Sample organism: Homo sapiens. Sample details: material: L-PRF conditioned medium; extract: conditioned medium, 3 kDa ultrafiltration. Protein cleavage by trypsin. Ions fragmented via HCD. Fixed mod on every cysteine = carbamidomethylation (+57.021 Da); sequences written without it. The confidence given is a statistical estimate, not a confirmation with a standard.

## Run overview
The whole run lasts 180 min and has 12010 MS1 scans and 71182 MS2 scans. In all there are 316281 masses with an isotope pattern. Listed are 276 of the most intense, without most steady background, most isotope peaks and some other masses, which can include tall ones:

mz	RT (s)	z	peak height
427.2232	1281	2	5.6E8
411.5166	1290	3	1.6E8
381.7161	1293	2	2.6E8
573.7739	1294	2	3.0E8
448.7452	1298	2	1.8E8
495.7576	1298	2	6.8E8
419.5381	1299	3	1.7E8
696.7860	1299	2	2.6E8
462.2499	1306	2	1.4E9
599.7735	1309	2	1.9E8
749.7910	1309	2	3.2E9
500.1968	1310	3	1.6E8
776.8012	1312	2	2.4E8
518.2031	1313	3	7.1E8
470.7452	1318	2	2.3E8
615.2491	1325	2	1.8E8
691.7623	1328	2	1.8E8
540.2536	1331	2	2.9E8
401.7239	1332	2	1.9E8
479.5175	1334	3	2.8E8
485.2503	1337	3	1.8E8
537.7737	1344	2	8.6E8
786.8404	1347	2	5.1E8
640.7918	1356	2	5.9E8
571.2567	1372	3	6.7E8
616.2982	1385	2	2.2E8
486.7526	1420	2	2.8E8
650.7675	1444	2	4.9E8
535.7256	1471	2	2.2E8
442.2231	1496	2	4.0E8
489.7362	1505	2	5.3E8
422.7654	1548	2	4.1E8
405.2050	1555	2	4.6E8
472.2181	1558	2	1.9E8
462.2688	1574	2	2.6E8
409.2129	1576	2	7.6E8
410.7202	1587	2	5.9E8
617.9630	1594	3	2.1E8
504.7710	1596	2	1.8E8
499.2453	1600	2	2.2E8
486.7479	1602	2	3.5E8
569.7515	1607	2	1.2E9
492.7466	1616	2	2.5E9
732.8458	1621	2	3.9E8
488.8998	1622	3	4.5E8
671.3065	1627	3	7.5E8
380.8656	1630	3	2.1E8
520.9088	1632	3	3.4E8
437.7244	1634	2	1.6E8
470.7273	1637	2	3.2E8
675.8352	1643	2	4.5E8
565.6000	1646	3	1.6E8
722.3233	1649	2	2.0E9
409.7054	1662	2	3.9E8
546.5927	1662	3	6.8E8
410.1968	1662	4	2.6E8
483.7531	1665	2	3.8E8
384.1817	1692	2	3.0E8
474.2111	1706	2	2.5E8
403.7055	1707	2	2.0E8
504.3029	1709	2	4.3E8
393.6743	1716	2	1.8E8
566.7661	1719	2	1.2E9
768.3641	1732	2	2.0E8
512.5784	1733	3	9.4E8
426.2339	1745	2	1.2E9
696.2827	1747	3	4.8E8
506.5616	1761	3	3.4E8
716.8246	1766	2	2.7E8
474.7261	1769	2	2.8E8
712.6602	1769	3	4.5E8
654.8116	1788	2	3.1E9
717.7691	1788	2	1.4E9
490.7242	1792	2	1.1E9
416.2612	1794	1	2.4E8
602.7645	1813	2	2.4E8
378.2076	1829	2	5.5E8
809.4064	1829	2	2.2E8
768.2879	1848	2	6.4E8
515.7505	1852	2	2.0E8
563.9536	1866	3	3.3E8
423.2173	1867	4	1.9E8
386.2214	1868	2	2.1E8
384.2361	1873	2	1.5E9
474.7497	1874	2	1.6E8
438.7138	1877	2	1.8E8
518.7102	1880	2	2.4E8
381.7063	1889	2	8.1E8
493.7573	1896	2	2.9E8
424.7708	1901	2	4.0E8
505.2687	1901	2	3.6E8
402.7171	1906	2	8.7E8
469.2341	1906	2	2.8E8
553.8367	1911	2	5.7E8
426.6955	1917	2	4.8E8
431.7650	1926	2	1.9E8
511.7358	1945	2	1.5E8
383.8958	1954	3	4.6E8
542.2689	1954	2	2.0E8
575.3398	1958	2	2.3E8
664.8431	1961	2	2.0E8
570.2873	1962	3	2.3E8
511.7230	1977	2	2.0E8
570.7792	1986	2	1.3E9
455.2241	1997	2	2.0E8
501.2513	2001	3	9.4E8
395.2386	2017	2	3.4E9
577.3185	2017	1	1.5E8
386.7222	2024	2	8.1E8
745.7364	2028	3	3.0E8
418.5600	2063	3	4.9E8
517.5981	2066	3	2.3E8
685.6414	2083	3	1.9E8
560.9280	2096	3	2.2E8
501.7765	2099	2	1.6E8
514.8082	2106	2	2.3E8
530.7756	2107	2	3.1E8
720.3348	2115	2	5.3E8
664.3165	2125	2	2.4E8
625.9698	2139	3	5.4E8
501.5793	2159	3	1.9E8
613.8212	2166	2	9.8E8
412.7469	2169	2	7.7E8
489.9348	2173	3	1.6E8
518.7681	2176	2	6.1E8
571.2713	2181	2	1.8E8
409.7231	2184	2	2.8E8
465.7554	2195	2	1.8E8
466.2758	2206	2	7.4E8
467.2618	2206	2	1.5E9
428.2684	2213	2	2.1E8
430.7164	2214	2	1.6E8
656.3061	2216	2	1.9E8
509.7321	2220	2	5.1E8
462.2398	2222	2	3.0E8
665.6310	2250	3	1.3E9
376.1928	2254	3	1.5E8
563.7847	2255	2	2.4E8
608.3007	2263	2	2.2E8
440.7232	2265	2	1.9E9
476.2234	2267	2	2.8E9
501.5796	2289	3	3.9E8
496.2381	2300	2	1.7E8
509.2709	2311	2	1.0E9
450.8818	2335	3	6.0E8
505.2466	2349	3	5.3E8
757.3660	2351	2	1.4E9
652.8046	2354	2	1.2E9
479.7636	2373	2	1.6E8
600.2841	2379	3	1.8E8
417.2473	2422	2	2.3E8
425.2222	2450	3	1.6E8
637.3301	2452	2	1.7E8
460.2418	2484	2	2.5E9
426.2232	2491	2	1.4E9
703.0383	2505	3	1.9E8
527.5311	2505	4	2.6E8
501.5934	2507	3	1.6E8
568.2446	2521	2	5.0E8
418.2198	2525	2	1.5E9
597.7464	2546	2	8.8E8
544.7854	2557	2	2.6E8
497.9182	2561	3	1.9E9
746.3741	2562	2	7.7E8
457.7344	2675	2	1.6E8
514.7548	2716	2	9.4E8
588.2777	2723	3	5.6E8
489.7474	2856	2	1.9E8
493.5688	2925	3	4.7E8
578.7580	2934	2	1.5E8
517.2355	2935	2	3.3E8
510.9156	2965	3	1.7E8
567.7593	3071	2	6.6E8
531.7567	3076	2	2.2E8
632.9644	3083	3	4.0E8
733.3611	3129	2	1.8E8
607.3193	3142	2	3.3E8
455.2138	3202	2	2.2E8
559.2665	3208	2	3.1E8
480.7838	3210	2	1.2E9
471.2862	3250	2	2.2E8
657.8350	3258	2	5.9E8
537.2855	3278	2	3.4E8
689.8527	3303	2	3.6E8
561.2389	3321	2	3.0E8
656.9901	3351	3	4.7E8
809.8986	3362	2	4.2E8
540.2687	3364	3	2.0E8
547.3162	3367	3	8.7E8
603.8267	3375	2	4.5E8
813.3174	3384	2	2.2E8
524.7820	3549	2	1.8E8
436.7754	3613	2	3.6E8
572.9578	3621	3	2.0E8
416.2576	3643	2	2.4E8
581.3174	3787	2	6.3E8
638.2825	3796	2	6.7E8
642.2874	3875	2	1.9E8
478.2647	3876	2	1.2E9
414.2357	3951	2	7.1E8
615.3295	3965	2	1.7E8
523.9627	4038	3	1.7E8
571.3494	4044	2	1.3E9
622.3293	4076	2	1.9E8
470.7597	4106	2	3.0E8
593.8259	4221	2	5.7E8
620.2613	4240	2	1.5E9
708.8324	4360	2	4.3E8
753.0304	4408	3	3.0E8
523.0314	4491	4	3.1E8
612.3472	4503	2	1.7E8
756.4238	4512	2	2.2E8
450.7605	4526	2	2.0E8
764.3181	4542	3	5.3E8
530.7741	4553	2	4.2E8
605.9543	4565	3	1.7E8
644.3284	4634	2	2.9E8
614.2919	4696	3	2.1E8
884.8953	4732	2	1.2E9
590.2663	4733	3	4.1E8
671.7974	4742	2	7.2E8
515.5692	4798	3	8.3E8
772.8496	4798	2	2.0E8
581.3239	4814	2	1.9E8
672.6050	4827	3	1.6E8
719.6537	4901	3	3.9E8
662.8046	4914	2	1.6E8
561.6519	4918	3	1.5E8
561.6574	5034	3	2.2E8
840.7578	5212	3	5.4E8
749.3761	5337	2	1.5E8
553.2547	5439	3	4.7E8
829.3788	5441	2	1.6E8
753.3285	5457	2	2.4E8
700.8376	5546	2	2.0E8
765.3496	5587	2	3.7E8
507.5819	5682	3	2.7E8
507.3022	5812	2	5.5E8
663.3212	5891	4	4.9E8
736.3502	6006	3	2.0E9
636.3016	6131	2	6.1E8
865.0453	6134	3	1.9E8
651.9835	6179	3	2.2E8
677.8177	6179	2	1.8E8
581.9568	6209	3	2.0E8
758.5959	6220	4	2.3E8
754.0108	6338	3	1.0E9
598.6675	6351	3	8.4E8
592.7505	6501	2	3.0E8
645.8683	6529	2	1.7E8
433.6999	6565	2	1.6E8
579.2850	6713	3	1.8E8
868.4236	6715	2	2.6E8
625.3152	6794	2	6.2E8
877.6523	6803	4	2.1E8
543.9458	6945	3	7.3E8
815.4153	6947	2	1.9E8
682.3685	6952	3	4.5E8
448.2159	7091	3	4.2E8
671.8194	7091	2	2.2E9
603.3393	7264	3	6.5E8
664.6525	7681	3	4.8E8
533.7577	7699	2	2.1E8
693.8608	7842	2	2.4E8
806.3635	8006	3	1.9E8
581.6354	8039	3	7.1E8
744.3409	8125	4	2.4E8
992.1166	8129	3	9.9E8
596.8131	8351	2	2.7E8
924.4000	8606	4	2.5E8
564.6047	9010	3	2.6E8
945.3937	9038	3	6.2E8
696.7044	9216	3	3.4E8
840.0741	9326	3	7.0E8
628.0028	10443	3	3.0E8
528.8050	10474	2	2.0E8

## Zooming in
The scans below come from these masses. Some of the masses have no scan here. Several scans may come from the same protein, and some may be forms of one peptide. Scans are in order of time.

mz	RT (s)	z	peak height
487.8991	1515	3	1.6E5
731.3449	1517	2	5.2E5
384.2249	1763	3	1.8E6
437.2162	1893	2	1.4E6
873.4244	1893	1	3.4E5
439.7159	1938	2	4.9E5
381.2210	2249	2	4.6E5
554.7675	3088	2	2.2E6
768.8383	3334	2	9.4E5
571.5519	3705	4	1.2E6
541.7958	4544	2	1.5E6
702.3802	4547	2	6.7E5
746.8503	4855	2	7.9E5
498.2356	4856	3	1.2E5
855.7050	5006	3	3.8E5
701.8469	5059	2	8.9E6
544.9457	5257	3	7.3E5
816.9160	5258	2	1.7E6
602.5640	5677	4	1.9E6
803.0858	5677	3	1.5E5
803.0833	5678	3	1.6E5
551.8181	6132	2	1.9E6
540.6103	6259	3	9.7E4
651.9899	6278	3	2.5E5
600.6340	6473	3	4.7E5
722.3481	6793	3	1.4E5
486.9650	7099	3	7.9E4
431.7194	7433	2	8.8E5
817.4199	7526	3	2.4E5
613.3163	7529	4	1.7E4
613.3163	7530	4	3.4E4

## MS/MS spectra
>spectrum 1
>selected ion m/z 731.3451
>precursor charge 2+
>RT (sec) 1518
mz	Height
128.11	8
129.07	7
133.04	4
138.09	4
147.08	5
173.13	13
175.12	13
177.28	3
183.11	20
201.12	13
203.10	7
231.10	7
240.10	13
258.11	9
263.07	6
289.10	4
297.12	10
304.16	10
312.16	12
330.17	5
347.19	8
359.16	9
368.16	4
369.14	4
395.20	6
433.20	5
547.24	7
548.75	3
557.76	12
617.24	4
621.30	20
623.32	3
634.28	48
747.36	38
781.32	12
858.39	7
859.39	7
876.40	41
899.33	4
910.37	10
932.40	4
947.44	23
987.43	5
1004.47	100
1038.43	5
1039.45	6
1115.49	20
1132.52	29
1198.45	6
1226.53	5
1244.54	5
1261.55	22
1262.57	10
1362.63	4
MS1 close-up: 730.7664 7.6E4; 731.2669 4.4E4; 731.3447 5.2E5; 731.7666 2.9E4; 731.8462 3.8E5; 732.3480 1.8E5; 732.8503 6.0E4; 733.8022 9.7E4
First choice: VTEQGAELSNEER
Match probability: 0.99
Fragment annotation: 129.07: int(GA), 173.13: a2, 175.12: y1, 183.11: b2-H2O, 201.12: b2, 203.10: int(TE-CO), 231.10: int(TE), 240.10: int(EQ-H2O), 258.11: int(EQ), 304.16: y2, 312.16: b3-H2O, 330.17: b3, 359.16: int(TEQ), 433.20: y3, 547.24: y4, 557.76: y10-H2O++, 634.28: y5, 747.36: y6, 858.39: y7-H2O, 859.39: y7-H2O 13C, 876.40: y7, 947.44: y8, 987.43: y9-NH3, 1004.47: y9, 1115.49: y10-NH3, 1132.52: y10, 1244.54: y11-NH3, 1261.55: y11

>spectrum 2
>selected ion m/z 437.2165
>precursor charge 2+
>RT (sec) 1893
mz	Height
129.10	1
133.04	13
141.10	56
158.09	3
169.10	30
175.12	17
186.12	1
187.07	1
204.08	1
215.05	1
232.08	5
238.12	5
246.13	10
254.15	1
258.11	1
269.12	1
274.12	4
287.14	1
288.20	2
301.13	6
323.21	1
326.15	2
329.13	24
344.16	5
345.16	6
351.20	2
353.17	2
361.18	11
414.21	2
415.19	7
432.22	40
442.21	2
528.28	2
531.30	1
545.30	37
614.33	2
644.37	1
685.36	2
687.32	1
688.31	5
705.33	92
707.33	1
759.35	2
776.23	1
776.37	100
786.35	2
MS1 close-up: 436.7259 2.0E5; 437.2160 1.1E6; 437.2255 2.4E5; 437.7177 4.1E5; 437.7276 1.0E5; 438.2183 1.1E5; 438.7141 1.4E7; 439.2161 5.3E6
First choice: PACIAGER
Match probability: 0.99
Fragment annotation: 133.04: C(cam) immonium, 141.10: a2, 158.09: y1-NH3, 169.10: b2, 175.12: y1, 187.07: int(GE), 204.08: int(AC-CO), 232.08: int(AC), 246.13: int(CI-CO), 258.11: int(AGE), 274.12: int(CI), 287.14: y2-NH3, 301.13: a3, 329.13: b3, 344.16: y3-NH3, 345.16: int(ACI), 353.17: y6++, 361.18: y3, 414.21: a4, 415.19: y4-NH3, 432.22: y4, 442.21: b4, 528.28: y5-NH3, 545.30: y5, 687.32: y6-H2O, 688.31: y6-NH3, 705.33: y6, 759.35: y7-NH3, 776.37: y7

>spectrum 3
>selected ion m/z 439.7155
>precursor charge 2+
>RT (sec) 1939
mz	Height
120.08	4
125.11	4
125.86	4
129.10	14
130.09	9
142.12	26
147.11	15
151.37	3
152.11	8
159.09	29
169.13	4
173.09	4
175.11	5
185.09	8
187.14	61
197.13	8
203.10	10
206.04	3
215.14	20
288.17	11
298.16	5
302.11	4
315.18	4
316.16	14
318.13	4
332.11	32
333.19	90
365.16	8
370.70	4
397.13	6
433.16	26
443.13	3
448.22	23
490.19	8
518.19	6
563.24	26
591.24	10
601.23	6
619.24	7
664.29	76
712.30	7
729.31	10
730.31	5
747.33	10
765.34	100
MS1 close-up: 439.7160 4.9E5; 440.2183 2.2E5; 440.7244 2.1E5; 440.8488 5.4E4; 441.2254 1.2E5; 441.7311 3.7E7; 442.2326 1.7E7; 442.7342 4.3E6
First choice: ITTDDWK
Match probability: 0.99
Fragment annotation: 129.10: y1-H2O, 130.09: y1-NH3, 147.11: y1, 159.09: W immonium, 175.11: int(TT-CO), 185.09: int(TT-H2O), 187.14: a2, 197.13: b2-H2O, 203.10: int(TT), 215.14: b2, 302.11: int(DW), 315.18: y2-H2O, 316.16: y2-NH3, 332.11: int(TDD), 333.19: y2, 433.16: int(TTDD), 448.22: y3, 518.19: int(TDDW), 563.24: y4, 664.29: y5, 747.33: y6-H2O, 765.34: y6

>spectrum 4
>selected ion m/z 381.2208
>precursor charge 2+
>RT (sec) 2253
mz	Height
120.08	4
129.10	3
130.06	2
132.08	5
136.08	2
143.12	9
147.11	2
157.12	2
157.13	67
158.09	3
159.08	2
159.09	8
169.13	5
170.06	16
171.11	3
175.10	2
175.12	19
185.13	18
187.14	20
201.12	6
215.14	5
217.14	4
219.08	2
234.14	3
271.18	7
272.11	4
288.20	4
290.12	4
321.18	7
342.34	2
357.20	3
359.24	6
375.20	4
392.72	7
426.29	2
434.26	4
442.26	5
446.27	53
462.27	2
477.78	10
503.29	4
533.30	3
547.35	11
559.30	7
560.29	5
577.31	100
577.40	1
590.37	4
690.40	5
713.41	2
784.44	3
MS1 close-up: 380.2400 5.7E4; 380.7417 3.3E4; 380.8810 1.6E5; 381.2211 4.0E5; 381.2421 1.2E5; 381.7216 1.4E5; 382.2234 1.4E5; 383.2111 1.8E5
First choice: ALMSAIR
Match probability: 0.99
Fragment annotation: 157.13: a2, 158.09: y1-NH3, 159.08: int(SA), 175.12: y1, 185.13: b2, 219.08: int(MS), 271.18: y2-NH3, 272.11: int(MSA-H2O), 288.20: y2, 290.12: int(MSA), 359.24: y3, 446.27: y4, 559.30: y5-H2O, 560.29: y5-NH3, 577.31: y5, 690.40: y6

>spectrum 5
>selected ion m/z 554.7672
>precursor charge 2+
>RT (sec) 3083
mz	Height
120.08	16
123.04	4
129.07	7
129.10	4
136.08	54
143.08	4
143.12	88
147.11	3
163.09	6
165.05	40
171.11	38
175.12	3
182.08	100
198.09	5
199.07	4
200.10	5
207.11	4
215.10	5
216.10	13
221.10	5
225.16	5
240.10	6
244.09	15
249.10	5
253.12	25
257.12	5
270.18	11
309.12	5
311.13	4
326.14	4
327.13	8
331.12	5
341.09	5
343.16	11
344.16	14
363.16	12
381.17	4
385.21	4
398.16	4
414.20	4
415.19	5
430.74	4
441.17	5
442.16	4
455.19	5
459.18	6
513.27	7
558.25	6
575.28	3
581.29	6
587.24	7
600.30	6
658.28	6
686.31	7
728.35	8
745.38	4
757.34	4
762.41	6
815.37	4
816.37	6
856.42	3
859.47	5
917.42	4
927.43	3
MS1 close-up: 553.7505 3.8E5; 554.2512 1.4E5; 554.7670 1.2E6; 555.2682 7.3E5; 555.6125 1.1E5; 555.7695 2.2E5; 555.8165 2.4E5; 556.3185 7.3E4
First choice: GIVDQSQQAY
Match probability: 0.99
Fragment annotation: 136.08: Y immonium, 143.12: a2, 171.11: b2, 182.08: y1, 198.09: int(QS-H2O), 200.10: int(QA), 215.10: int(VD), 216.10: int(QS), 244.09: int(DQ), 253.12: y2, 257.12: int(QQ), 270.18: b3, 326.14: int(QSQ-H2O), 331.12: int(DQS), 343.16: int(VDQ), 344.16: int(QSQ), 363.16: y3-H2O, 381.17: y3, 385.21: b4, 415.19: int(SQQA), 459.18: int(DQSQ), 513.27: b5, 600.30: b6, 728.35: b7, 856.42: b8

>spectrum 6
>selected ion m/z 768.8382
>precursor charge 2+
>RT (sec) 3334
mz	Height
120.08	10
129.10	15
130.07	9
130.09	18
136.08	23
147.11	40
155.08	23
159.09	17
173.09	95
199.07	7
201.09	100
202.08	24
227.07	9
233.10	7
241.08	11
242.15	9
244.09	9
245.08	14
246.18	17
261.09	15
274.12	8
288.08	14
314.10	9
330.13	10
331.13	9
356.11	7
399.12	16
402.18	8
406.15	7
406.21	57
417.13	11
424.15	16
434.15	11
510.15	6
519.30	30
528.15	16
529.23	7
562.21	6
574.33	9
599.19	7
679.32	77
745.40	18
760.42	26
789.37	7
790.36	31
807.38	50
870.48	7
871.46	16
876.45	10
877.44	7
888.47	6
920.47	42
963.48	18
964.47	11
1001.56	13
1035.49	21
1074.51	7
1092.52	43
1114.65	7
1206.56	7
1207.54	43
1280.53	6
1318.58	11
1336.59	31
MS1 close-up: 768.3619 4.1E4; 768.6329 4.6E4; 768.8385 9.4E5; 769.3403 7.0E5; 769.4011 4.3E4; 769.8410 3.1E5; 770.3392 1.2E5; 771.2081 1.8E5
First choice: SNEDQSMGNWQIK
Match probability: 0.90
Fragment annotation: 129.10: y1-H2O, 130.09: y1-NH3, 147.11: y1, 159.09: W immonium, 202.08: b2, 314.10: b3-NH3, 331.13: b3, 574.33: y4, 745.40: y6, 876.45: y7, 963.48: y8, 1074.51: y9-NH3, 1206.56: y10, 1318.58: y11-NH3

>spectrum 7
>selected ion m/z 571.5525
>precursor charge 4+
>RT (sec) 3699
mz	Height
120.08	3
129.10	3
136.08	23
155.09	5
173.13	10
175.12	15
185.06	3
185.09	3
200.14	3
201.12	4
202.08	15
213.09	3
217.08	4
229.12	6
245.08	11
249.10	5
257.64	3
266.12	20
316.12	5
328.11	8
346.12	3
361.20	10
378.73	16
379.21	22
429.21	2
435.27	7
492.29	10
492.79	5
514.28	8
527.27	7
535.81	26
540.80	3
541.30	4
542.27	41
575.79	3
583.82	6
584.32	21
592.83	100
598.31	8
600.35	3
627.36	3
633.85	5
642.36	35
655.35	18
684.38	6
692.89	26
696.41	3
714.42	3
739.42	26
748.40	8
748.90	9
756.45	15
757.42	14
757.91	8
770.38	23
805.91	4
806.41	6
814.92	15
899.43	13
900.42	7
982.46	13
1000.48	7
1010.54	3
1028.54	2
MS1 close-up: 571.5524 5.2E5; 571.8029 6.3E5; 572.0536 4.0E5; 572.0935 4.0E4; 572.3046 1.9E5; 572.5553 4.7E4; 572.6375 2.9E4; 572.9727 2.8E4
First choice: unknown

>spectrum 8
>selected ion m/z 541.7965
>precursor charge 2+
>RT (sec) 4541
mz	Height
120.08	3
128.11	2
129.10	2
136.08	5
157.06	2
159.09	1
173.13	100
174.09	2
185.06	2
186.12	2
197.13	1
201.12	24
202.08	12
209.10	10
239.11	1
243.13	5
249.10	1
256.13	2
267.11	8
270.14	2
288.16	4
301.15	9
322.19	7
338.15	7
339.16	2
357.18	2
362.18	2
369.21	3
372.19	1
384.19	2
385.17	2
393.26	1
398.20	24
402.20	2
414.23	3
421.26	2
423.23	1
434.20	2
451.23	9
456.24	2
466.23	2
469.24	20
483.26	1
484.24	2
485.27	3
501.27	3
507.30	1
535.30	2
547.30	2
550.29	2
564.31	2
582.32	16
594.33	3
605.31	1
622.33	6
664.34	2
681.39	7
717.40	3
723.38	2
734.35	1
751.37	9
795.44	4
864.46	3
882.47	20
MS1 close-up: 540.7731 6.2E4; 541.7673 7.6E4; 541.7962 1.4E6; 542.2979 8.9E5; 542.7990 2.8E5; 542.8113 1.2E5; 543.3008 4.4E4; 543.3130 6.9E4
First choice: SLSNVIAHEI
Match probability: 0.99
Fragment annotation: 173.13: a2, 174.09: int(SN-CO), 201.12: b2, 202.08: int(SN), 209.10: int(AH), 239.11: int(HE-CO), 243.13: y2-H2O, 249.10: int(HE-H2O), 267.11: int(HE), 270.14: b3-H2O, 288.16: b3, 301.15: int(SNV), 322.19: int(IAH), 338.15: int(AHE), 384.19: b4-H2O, 385.17: b4-NH3, 398.20: y3, 402.20: b4, 414.23: int(LSNV), 421.26: int(VIAH), 451.23: y4-H2O, 469.24: y4, 483.26: b5-H2O, 484.24: b5-NH3, 501.27: b5, 564.31: y5-H2O, 582.32: y5, 681.39: y6, 795.44: y7, 864.46: y8-H2O, 882.47: y8

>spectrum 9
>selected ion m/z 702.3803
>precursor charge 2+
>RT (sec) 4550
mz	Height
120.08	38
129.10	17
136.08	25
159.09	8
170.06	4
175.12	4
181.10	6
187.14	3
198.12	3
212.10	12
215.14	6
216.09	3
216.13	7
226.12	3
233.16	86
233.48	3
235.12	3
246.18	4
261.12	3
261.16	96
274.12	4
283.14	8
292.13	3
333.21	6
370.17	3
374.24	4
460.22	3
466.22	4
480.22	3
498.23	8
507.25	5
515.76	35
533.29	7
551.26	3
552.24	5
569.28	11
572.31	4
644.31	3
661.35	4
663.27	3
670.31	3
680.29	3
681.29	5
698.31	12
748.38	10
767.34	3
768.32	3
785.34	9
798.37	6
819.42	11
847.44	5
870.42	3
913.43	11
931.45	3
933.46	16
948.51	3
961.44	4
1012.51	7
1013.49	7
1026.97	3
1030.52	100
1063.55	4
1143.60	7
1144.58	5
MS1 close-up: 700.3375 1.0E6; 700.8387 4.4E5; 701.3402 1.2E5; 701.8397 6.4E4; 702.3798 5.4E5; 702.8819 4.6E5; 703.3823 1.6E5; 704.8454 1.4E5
First choice: FLIPNASQAESKV
Match probability: 0.99
Fragment annotation: 120.08: F immonium, 198.12: int(SK-H2O), 212.10: int(PN), 216.13: int(SK), 233.16: a2, 246.18: y2, 261.16: b2, 283.14: int(PNA), 333.21: y3, 370.17: int(PNAS), 374.24: b3, 498.23: int(PNASQ), 507.25: y10-NH3++, 515.76: y10++, 533.29: y5, 572.31: y11++, 661.35: y6, 748.38: y7, 819.42: y8, 933.46: y9, 1012.51: y10-H2O, 1013.49: y10-NH3, 1030.52: y10, 1143.60: y11

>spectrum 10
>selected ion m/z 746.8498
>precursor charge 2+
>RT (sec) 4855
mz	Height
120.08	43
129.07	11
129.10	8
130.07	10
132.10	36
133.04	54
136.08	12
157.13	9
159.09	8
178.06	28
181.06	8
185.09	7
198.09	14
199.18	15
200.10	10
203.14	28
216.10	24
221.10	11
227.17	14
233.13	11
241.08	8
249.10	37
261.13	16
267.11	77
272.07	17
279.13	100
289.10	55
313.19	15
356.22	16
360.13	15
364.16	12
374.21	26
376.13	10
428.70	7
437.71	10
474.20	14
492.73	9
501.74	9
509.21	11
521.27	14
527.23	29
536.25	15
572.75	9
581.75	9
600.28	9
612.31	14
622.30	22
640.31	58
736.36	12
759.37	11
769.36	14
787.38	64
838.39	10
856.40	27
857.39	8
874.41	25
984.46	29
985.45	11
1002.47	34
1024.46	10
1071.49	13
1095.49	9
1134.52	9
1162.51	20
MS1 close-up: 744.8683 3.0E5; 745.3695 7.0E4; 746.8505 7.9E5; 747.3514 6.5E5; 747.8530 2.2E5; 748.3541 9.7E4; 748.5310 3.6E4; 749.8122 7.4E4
First choice: EHPYLFSQCQAI
Match probability: 0.99
Fragment annotation: 120.08: F immonium, 132.10: y1, 133.04: C(cam) immonium, 136.08: Y immonium, 198.09: int(SQ-H2O), 200.10: int(QA), 203.14: y2, 216.10: int(SQ), 233.13: int(PY-CO), 249.10: b2-H2O, 261.13: int(PY), 267.11: b2, 289.10: int(QC), 313.19: y3-H2O, 360.13: int(CQA), 364.16: b3, 374.21: int(PYL), 376.13: int(SQC), 428.70: b7-H2O++, 437.71: b7++, 474.20: y4-NH3, 492.73: b8-H2O++, 501.74: b8++, 509.21: b4-H2O, 521.27: int(PYLF), 527.23: b4, 572.75: b9-H2O++, 581.75: b9++, 612.31: a5, 622.30: b5-H2O, 640.31: b5, 736.36: int(PYLFSQ), 769.36: b6-H2O, 787.38: b6, 856.40: b7-H2O, 874.41: b7, 984.46: b8-H2O, 1002.47: b8, 1162.51: b9

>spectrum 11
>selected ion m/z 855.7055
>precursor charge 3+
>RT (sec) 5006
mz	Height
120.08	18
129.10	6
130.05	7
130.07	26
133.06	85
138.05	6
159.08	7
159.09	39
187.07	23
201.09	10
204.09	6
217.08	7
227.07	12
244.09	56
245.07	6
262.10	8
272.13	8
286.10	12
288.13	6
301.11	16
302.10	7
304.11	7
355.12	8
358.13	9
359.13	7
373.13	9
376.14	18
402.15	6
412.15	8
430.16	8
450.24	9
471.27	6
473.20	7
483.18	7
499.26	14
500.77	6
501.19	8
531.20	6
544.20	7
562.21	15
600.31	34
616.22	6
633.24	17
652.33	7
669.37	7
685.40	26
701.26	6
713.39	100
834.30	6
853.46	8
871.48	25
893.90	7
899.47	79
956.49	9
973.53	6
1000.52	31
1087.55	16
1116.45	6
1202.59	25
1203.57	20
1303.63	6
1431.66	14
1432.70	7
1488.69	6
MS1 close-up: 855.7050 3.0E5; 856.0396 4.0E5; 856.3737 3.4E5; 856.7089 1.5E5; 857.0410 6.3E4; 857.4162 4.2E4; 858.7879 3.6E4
First choice: RDNLTLWTSDTQGDEAEAGEGGEN
Match probability: 0.99
Fragment annotation: 133.06: y1, 159.08: int(GE-CO), 159.09: W immonium, 187.07: int(GE), 201.09: int(EA), 217.08: int(DT), 244.09: y2-H2O, 245.07: y2-NH3, 262.10: y2, 272.13: b2, 286.10: int(TSD-H2O), 288.13: int(WT), 301.11: y3-H2O, 302.10: y3-NH3, 304.11: int(TSD), 358.13: y4-H2O, 359.13: y4-NH3, 373.13: int(GDEA), 376.14: y4, 450.24: b7++, 471.27: a4, 499.26: b4, 500.77: b8++, 544.20: y6-H2O, 562.21: y6, 600.31: b5, 616.22: y7-NH3, 633.24: y7, 652.33: b11++, 685.40: a6, 713.39: b6, 871.48: a7, 893.90: b16-NH3++, 899.47: b7, 1000.52: b8, 1087.55: b9, 1202.59: b10, 1303.63: b11, 1431.66: b12, 1488.69: b13

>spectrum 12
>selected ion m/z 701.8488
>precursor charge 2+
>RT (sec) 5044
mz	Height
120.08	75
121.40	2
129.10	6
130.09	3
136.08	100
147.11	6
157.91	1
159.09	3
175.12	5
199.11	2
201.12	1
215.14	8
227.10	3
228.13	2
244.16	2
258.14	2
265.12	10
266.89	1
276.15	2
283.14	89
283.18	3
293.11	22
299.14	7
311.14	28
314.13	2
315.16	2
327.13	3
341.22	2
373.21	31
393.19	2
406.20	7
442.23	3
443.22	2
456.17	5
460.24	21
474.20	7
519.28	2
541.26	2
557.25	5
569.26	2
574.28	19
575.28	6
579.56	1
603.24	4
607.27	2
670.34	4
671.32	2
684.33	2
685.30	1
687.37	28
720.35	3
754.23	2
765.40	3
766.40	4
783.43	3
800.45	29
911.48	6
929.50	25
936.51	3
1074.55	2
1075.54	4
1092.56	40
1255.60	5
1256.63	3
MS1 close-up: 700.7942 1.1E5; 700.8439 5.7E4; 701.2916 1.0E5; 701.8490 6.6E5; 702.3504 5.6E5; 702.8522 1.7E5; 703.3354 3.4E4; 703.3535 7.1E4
First choice: FYYEILNSPEK
Match probability: 0.99
Fragment annotation: 120.08: F immonium, 129.10: y1-H2O, 130.09: y1-NH3, 136.08: Y immonium, 147.11: y1, 199.11: int(PE-CO), 227.10: int(PE), 228.13: int(LN), 258.14: y2-H2O, 265.12: int(YE-CO), 276.15: y2, 283.14: a2, 293.11: int(YE), 299.14: int(YY-CO), 311.14: b2, 314.13: int(SPE), 315.16: int(LNS), 327.13: int(YY), 341.22: int(ILN), 373.21: y3, 406.20: int(YEI), 442.23: y4-H2O, 456.17: int(YYE), 460.24: y4, 474.20: b3, 519.28: int(YEIL), 557.25: y5-NH3, 574.28: y5, 603.24: b4, 670.34: y6-NH3, 687.37: y6, 783.43: y7-NH3, 800.45: y7, 911.48: y8-H2O, 929.50: y8, 1074.55: y9-H2O, 1075.54: y9-NH3, 1092.56: y9

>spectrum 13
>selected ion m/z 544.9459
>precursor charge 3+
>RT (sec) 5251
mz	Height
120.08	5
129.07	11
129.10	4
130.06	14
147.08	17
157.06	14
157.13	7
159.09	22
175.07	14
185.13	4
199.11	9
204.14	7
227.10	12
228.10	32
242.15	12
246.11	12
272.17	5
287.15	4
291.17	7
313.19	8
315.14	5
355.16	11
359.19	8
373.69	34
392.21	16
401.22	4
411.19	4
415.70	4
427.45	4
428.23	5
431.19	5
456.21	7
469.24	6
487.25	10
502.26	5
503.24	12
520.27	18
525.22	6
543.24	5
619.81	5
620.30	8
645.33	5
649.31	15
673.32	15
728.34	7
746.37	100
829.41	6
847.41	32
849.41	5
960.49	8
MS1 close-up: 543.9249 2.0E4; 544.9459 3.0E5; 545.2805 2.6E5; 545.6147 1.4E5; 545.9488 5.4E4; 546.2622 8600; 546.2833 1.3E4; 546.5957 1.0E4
First choice: SSALQWLTPEQTSGK
Match probability: 0.99
Fragment annotation: 129.10: y1-H2O, 147.08: a2, 157.06: b2-H2O, 157.13: int(AL-CO), 159.09: W immonium, 175.07: b2, 185.13: int(AL), 199.11: int(TP), 204.14: y2, 227.10: int(PE), 228.10: b3-H2O, 242.15: int(LQ), 246.11: b3, 291.17: y3, 313.19: int(ALQ), 315.14: int(QW), 355.16: int(PEQ), 359.19: b4, 373.69: y7++, 392.21: y4, 401.22: int(WLT), 415.70: y8-NH3++, 428.23: int(LQW), 469.24: b5-H2O, 487.25: b5, 502.26: y5-H2O, 503.24: y5-NH3, 520.27: y5, 543.24: int(PEQTS), 645.33: a6, 649.31: y6, 673.32: b6, 728.34: y7-H2O, 746.37: y7, 829.41: y8-H2O, 847.41: y8, 960.49: y9

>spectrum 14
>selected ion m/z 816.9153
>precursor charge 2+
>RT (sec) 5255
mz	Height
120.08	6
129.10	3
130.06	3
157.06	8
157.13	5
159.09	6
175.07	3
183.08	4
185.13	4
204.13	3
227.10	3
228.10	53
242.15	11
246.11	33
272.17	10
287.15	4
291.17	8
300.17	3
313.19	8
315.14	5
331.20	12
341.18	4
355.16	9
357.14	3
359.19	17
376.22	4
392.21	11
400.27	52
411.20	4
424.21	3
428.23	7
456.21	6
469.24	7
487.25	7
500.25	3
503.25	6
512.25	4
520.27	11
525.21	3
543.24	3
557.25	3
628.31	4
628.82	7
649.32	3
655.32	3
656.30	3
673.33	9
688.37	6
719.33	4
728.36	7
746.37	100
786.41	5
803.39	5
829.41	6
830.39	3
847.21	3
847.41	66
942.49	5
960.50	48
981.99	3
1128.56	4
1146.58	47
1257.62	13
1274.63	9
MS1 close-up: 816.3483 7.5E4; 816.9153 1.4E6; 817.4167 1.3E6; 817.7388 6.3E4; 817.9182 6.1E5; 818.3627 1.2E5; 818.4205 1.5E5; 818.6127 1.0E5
Same neutral mass as scan 13, at another charge and at about the same time. Shared peaks include that scan's y2, y3, y4, y5, y6, y7, y8 and y9.
First choice: SSALQWLTPEQTSGK
Match probability: 0.99
Fragment annotation: 129.10: y1-H2O, 157.06: b2-H2O, 157.13: int(AL-CO), 159.09: W immonium, 175.07: b2, 185.13: int(AL), 204.13: y2, 227.10: int(PE), 228.10: b3-H2O, 242.15: int(LQ), 246.11: b3, 287.15: int(QW-CO), 291.17: y3, 300.17: int(WL), 313.19: int(ALQ), 315.14: int(QW), 331.20: a4, 341.18: b4-H2O, 355.16: int(PEQ), 359.19: b4, 392.21: y4, 424.21: y8++, 428.23: int(LQW), 456.21: int(TPEQ), 469.24: b5-H2O, 487.25: b5, 503.25: y5-NH3, 520.27: y5, 628.82: y11-H2O++, 649.32: y6, 655.32: b6-H2O, 656.30: b6-NH3, 673.33: b6, 728.36: y7-H2O, 746.37: y7, 786.41: b7, 829.41: y8-H2O, 830.39: y8-NH3, 847.41: y8, 942.49: y9-H2O, 960.50: y9, 1128.56: y10-H2O, 1146.58: y10, 1257.62: y11-NH3, 1274.63: y11

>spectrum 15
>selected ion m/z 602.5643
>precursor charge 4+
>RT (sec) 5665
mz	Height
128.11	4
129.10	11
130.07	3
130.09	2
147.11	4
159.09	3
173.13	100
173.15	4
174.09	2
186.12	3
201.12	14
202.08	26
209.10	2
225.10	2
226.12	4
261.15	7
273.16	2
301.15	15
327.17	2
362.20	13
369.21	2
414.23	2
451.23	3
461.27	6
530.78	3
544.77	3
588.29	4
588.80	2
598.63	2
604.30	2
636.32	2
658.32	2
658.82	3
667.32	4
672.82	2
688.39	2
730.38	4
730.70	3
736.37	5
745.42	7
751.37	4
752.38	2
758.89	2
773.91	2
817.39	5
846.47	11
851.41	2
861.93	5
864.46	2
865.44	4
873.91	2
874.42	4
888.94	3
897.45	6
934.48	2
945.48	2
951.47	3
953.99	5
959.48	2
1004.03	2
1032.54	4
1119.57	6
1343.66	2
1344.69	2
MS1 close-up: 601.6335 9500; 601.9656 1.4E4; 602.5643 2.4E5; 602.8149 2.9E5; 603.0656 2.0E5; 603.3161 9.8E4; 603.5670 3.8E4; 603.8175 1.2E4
First choice: SLSNVIAHEISHSWTGNLVTNK
Match probability: 0.99
Fragment annotation: 129.10: y1-H2O, 130.09: y1-NH3, 147.11: y1, 159.09: W immonium, 173.13: a2, 174.09: int(SN-CO), 201.12: b2, 202.08: int(SN), 209.10: int(AH), 225.10: int(SH), 261.15: y2, 301.15: int(SNV), 362.20: y3, 414.23: int(LSNV), 451.23: int(IAHE), 461.27: y4, 530.78: y19++++, 598.63: y16+++, 636.32: y17+++, 688.39: y6, 736.37: y20+++, 745.42: y7, 846.47: y8, 851.41: b16-H2O++, 861.93: y15++, 888.94: y16-NH3++, 897.45: y16++, 945.48: y17-NH3++, 953.99: y17++, 1032.54: y9, 1119.57: y10, 1343.66: y12

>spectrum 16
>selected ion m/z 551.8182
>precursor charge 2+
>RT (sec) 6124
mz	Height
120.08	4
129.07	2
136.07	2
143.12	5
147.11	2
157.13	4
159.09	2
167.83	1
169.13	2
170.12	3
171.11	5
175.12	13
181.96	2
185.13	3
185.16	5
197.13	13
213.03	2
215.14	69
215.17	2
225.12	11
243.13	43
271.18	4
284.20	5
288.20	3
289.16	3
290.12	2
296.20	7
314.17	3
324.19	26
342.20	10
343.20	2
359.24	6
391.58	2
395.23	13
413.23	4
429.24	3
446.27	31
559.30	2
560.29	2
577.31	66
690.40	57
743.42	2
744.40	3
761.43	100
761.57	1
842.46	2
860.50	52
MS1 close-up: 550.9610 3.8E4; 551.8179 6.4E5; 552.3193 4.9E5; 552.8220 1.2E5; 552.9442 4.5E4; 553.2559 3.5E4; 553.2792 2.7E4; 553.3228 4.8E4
Against scan 4, this peptide measures about 341.19 Da heavier. Recurring here: that scan's y1, y2, y3, y4, y5 and y6.
First choice: ELVALMSAIR
Match probability: 0.99
Fragment annotation: 143.12: int(VA-CO), 157.13: int(AL-CO), 171.11: int(VA), 175.12: y1, 185.13: int(AL), 215.14: a2, 225.12: b2-H2O, 243.13: b2, 271.18: y2-NH3, 284.20: int(LVA), 288.20: y2, 289.16: y5++, 290.12: int(MSA), 324.19: b3-H2O, 342.20: b3, 359.24: y3, 395.23: b4-H2O, 413.23: b4, 429.24: y4-NH3, 446.27: y4, 559.30: y5-H2O, 577.31: y5, 690.40: y6, 743.42: y7-H2O, 761.43: y7, 860.50: y8

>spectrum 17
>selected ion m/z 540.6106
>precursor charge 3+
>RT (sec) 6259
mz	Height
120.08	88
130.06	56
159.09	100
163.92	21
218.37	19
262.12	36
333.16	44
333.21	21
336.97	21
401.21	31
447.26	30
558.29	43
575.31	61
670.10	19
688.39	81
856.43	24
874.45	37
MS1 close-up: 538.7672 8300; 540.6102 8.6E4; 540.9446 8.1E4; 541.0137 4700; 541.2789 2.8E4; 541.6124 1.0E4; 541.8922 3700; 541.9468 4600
First choice: FNALGGWGELQNSVK
Match probability: 0.99
Fragment annotation: 120.08: F immonium, 159.09: W immonium, 262.12: b2, 333.16: b3, 333.21: y3, 447.26: y4, 558.29: y5-NH3, 575.31: y5, 688.39: y6, 874.45: y8

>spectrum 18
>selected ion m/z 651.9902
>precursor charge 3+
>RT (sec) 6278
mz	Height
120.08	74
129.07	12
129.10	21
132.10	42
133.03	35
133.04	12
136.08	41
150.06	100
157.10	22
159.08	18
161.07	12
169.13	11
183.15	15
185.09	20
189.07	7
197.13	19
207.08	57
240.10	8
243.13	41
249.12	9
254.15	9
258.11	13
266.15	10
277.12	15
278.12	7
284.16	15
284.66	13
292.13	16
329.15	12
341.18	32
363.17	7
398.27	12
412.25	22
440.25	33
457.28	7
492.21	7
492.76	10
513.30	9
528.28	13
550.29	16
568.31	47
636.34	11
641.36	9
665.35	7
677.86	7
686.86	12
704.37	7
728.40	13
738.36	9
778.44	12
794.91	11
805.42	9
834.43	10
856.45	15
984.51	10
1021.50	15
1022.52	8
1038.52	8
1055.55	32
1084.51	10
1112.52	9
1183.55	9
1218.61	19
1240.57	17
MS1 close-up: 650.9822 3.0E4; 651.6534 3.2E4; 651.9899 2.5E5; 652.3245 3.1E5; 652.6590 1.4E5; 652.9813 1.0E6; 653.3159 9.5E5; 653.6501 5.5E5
First choice: KGIVDQSQQAYQEAFEI
Match probability: 0.99
Fragment annotation: 120.08: F immonium, 132.10: y1, 136.08: Y immonium, 243.13: y2-H2O, 329.15: int(QEA), 363.17: int(QAY), 398.27: b4, 492.21: int(AYQE), 492.76: b9++, 513.30: b5, 528.28: b10++, 641.36: b6, 728.40: b7, 738.36: b13++, 856.45: b8, 984.51: b9, 1038.52: b10-NH3, 1055.55: b10, 1218.61: b11

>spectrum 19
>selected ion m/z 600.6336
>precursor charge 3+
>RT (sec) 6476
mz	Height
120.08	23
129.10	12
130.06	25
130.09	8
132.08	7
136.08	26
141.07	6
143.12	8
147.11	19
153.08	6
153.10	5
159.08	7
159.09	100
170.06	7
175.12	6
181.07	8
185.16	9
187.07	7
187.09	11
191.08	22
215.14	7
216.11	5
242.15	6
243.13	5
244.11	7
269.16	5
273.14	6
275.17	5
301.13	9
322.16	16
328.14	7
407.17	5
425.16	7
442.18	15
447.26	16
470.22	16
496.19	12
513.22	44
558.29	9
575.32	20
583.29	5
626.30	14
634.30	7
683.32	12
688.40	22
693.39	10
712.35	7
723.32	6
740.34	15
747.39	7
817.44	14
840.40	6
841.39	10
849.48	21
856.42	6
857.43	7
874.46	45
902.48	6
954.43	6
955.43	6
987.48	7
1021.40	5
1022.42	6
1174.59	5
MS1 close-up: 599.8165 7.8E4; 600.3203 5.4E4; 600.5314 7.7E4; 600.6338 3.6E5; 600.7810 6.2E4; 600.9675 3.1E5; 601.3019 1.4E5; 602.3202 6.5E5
Against scan 17, the neutral mass is about 180.07 Da heavier. The peaks in common include that scan's y4, y5, y6 and y8. Shifted by that mass: that scan's b2 to 442.18 (b3 here), b3 to 513.22 (b4 here).
First choice: [Carbamyl]-HFNALGGWGELQNSVK
Match probability: 0.90
Fragment annotation: 120.08: F immonium, 129.10: y1-H2O, 130.09: y1-NH3, 147.11: y1, 153.08: a1, 159.08: int(GE-CO), 159.09: W immonium, 181.07: b1, 187.07: int(GE), 215.14: int(EL-CO), 216.11: int(GW-CO), 242.15: int(LQ), 243.13: int(EL), 244.11: int(GW), 301.13: int(GGW), 328.14: b2, 425.16: b3-NH3, 442.18: b3, 447.26: y4, 496.19: b4-NH3, 513.22: b4, 558.29: y5-NH3, 575.32: y5, 626.30: b5, 683.32: b6, 688.40: y6, 712.35: a7, 723.32: b7-NH3, 740.34: b7, 817.44: y7, 857.43: y8-NH3, 874.46: y8, 1174.59: y11

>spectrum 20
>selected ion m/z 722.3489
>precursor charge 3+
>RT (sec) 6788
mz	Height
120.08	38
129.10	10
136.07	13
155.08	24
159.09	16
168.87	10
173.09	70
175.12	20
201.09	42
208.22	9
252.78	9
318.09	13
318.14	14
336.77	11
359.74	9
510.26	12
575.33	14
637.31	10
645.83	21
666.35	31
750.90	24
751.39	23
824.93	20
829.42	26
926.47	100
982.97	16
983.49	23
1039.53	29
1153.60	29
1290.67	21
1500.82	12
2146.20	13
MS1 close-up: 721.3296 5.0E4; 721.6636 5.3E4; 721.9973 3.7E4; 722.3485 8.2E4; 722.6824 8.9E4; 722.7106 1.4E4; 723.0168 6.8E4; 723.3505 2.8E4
First choice: AEDSDFPIHNLPYGVFSTR
Match probability: 0.99
Fragment annotation: 120.08: F immonium, 136.07: Y immonium, 173.09: a2, 175.12: y1, 201.09: b2, 318.09: int(DSD), 510.26: y4, 575.33: int(PIHNL), 645.83: y11++, 666.35: y6, 750.90: y13++, 829.42: y7, 926.47: y8, 982.97: y17++, 1153.60: y10, 1290.67: y11

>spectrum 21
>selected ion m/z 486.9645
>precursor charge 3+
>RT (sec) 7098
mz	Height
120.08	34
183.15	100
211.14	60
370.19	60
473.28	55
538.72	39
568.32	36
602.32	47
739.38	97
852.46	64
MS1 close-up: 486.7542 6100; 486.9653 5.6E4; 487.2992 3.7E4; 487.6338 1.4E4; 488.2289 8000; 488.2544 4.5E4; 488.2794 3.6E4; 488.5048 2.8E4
First choice: LPLALVLHELGAGR
Match probability: 0.90
Fragment annotation: 183.15: a2, 211.14: b2, 370.19: y7++, 473.28: y5, 602.32: y6, 739.38: y7, 852.46: y8

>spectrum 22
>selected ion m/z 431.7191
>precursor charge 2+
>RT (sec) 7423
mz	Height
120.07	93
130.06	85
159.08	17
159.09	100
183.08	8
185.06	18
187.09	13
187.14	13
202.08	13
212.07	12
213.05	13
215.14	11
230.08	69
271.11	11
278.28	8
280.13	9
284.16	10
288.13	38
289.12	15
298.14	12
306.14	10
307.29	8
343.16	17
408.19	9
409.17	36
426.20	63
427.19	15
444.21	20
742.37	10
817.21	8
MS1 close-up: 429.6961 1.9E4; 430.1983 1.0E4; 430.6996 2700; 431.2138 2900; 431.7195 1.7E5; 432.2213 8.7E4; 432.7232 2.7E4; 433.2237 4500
First choice: DNLTLWT
Match probability: 0.98
Fragment annotation: 120.07: y1, 159.09: W immonium, 202.08: a2, 212.07: b2-H2O, 213.05: b2-NH3, 230.08: b2, 288.13: y2-H2O, 306.14: y2, 343.16: b3, 426.20: b4-H2O, 444.21: b4

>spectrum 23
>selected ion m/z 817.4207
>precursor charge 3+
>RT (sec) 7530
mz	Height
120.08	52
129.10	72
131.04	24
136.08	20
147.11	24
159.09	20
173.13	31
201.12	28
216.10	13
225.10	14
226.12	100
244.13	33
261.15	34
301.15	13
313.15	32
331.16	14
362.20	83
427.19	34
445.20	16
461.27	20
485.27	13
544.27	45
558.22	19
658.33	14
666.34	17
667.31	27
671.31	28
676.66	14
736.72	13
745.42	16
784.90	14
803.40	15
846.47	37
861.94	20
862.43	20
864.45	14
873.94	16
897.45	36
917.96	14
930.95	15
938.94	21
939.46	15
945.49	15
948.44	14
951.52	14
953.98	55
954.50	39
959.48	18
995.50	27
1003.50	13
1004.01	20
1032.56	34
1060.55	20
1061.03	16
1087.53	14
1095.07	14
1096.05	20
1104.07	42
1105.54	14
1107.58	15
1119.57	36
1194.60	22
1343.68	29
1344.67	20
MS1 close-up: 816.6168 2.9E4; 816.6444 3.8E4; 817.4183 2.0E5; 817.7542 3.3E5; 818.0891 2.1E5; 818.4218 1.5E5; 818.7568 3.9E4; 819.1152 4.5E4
Against scan 15, this peptide measures about 43.01 Da heavier. Recurring here: scan 15's y7, y8, y9, y10, y12, y15++, y16++ and y17++. Moved by the same mass: scan 15's b2 to 244.13.
First choice: [Carbamyl]-SLSNVIAHEISHSWTGNLVTNK
Match probability: 0.90
Fragment annotation: 129.10: y1-H2O, 131.04: b1, 147.11: y1, 159.09: W immonium, 173.13: int(LS-CO), 201.12: int(LS), 216.10: int(TN), 225.10: int(SH), 226.12: b2-H2O, 244.13: b2, 261.15: y2, 301.15: int(SNV), 313.15: b3-H2O, 331.16: b3, 362.20: y3, 427.19: b4-H2O, 445.20: b4, 461.27: y4, 544.27: b5, 666.34: b12++, 745.42: y7, 784.90: y14-NH3++, 846.47: y8, 861.94: y15++, 897.45: y16++, 938.94: b17++, 945.49: y17-NH3++, 953.98: y17++, 995.50: b18++, 1032.56: y9, 1060.55: y19++, 1095.07: y20-H2O++, 1104.07: y20++, 1107.58: b10, 1119.57: y10, 1194.60: b11, 1343.68: y12

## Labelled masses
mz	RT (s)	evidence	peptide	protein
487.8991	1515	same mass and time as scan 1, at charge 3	VTEQGAELSNEER	YWHAZ (or a close relative)
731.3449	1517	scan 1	VTEQGAELSNEER	YWHAZ (or a close relative)
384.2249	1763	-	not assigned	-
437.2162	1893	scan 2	PACIAGER	DEFA3 (or a close relative)
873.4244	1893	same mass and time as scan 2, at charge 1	PACIAGER	DEFA3 (or a close relative)
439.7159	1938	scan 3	ITTDDWK	LTA4H
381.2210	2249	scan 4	ALMSAIR	LTA4H
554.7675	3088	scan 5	GIVDQSQQAY	YWHAZ
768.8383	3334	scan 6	SNEDQSMGNWQIK	LMNA
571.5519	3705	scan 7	not assigned	-
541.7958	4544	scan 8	SLSNVIAHEI	LTA4H
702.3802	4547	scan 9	FLIPNASQAESKV	YWHAZ
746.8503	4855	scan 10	EHPYLFSQCQAI	LTA4H
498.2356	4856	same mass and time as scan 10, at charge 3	EHPYLFSQCQAI	LTA4H
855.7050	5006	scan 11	RDNLTLWTSDTQGDEAEAGEGGEN	YWHAZ
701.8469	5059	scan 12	FYYEILNSPEK	YWHAZ (or a close relative)
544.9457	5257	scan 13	SSALQWLTPEQTSGK	LTA4H
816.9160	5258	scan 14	SSALQWLTPEQTSGK	LTA4H
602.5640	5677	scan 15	SLSNVIAHEISHSWTGNLVTNK	LTA4H
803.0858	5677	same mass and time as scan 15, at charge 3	SLSNVIAHEISHSWTGNLVTNK	LTA4H
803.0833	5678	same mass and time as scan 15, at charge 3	SLSNVIAHEISHSWTGNLVTNK	LTA4H
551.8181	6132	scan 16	ELVALMSAIR	LTA4H
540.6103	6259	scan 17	FNALGGWGELQNSVK	LTA4H
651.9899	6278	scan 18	KGIVDQSQQAYQEAFEI	YWHAZ
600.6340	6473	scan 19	[Carbamyl]-HFNALGGWGELQNSVK	LTA4H
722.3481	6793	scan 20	AEDSDFPIHNLPYGVFSTR	FAH
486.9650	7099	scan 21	LPLALVLHELGAGR	TYMP
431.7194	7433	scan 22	DNLTLWT	YWHAZ (or a close relative)
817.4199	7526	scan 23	[Carbamyl]-SLSNVIAHEISHSWTGNLVTNK	LTA4H
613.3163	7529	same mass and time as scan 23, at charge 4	[Carbamyl]-SLSNVIAHEISHSWTGNLVTNK	LTA4H
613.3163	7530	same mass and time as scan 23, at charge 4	[Carbamyl]-SLSNVIAHEISHSWTGNLVTNK	LTA4H

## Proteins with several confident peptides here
- Scans 1, 5, 9, 11, 12, 18 and 22: 7 peptides of 14-3-3 protein zeta/delta (YWHAZ, P63104). These scans cover residues 29-41, 104-116, 139-155, 177-187 and 222-245 of its 245 residues. 3 of the peptides could also come from a close relative.
- Scans 3, 4, 8, 10, 13, 14, 15, 16, 17, 19 and 23: 9 peptides of Leukotriene A-4 hydrolase (LTA4H, P09960). These scans cover residues 113-139, 166-175, 289-310, 340-355 and 420-426 of its 611 residues.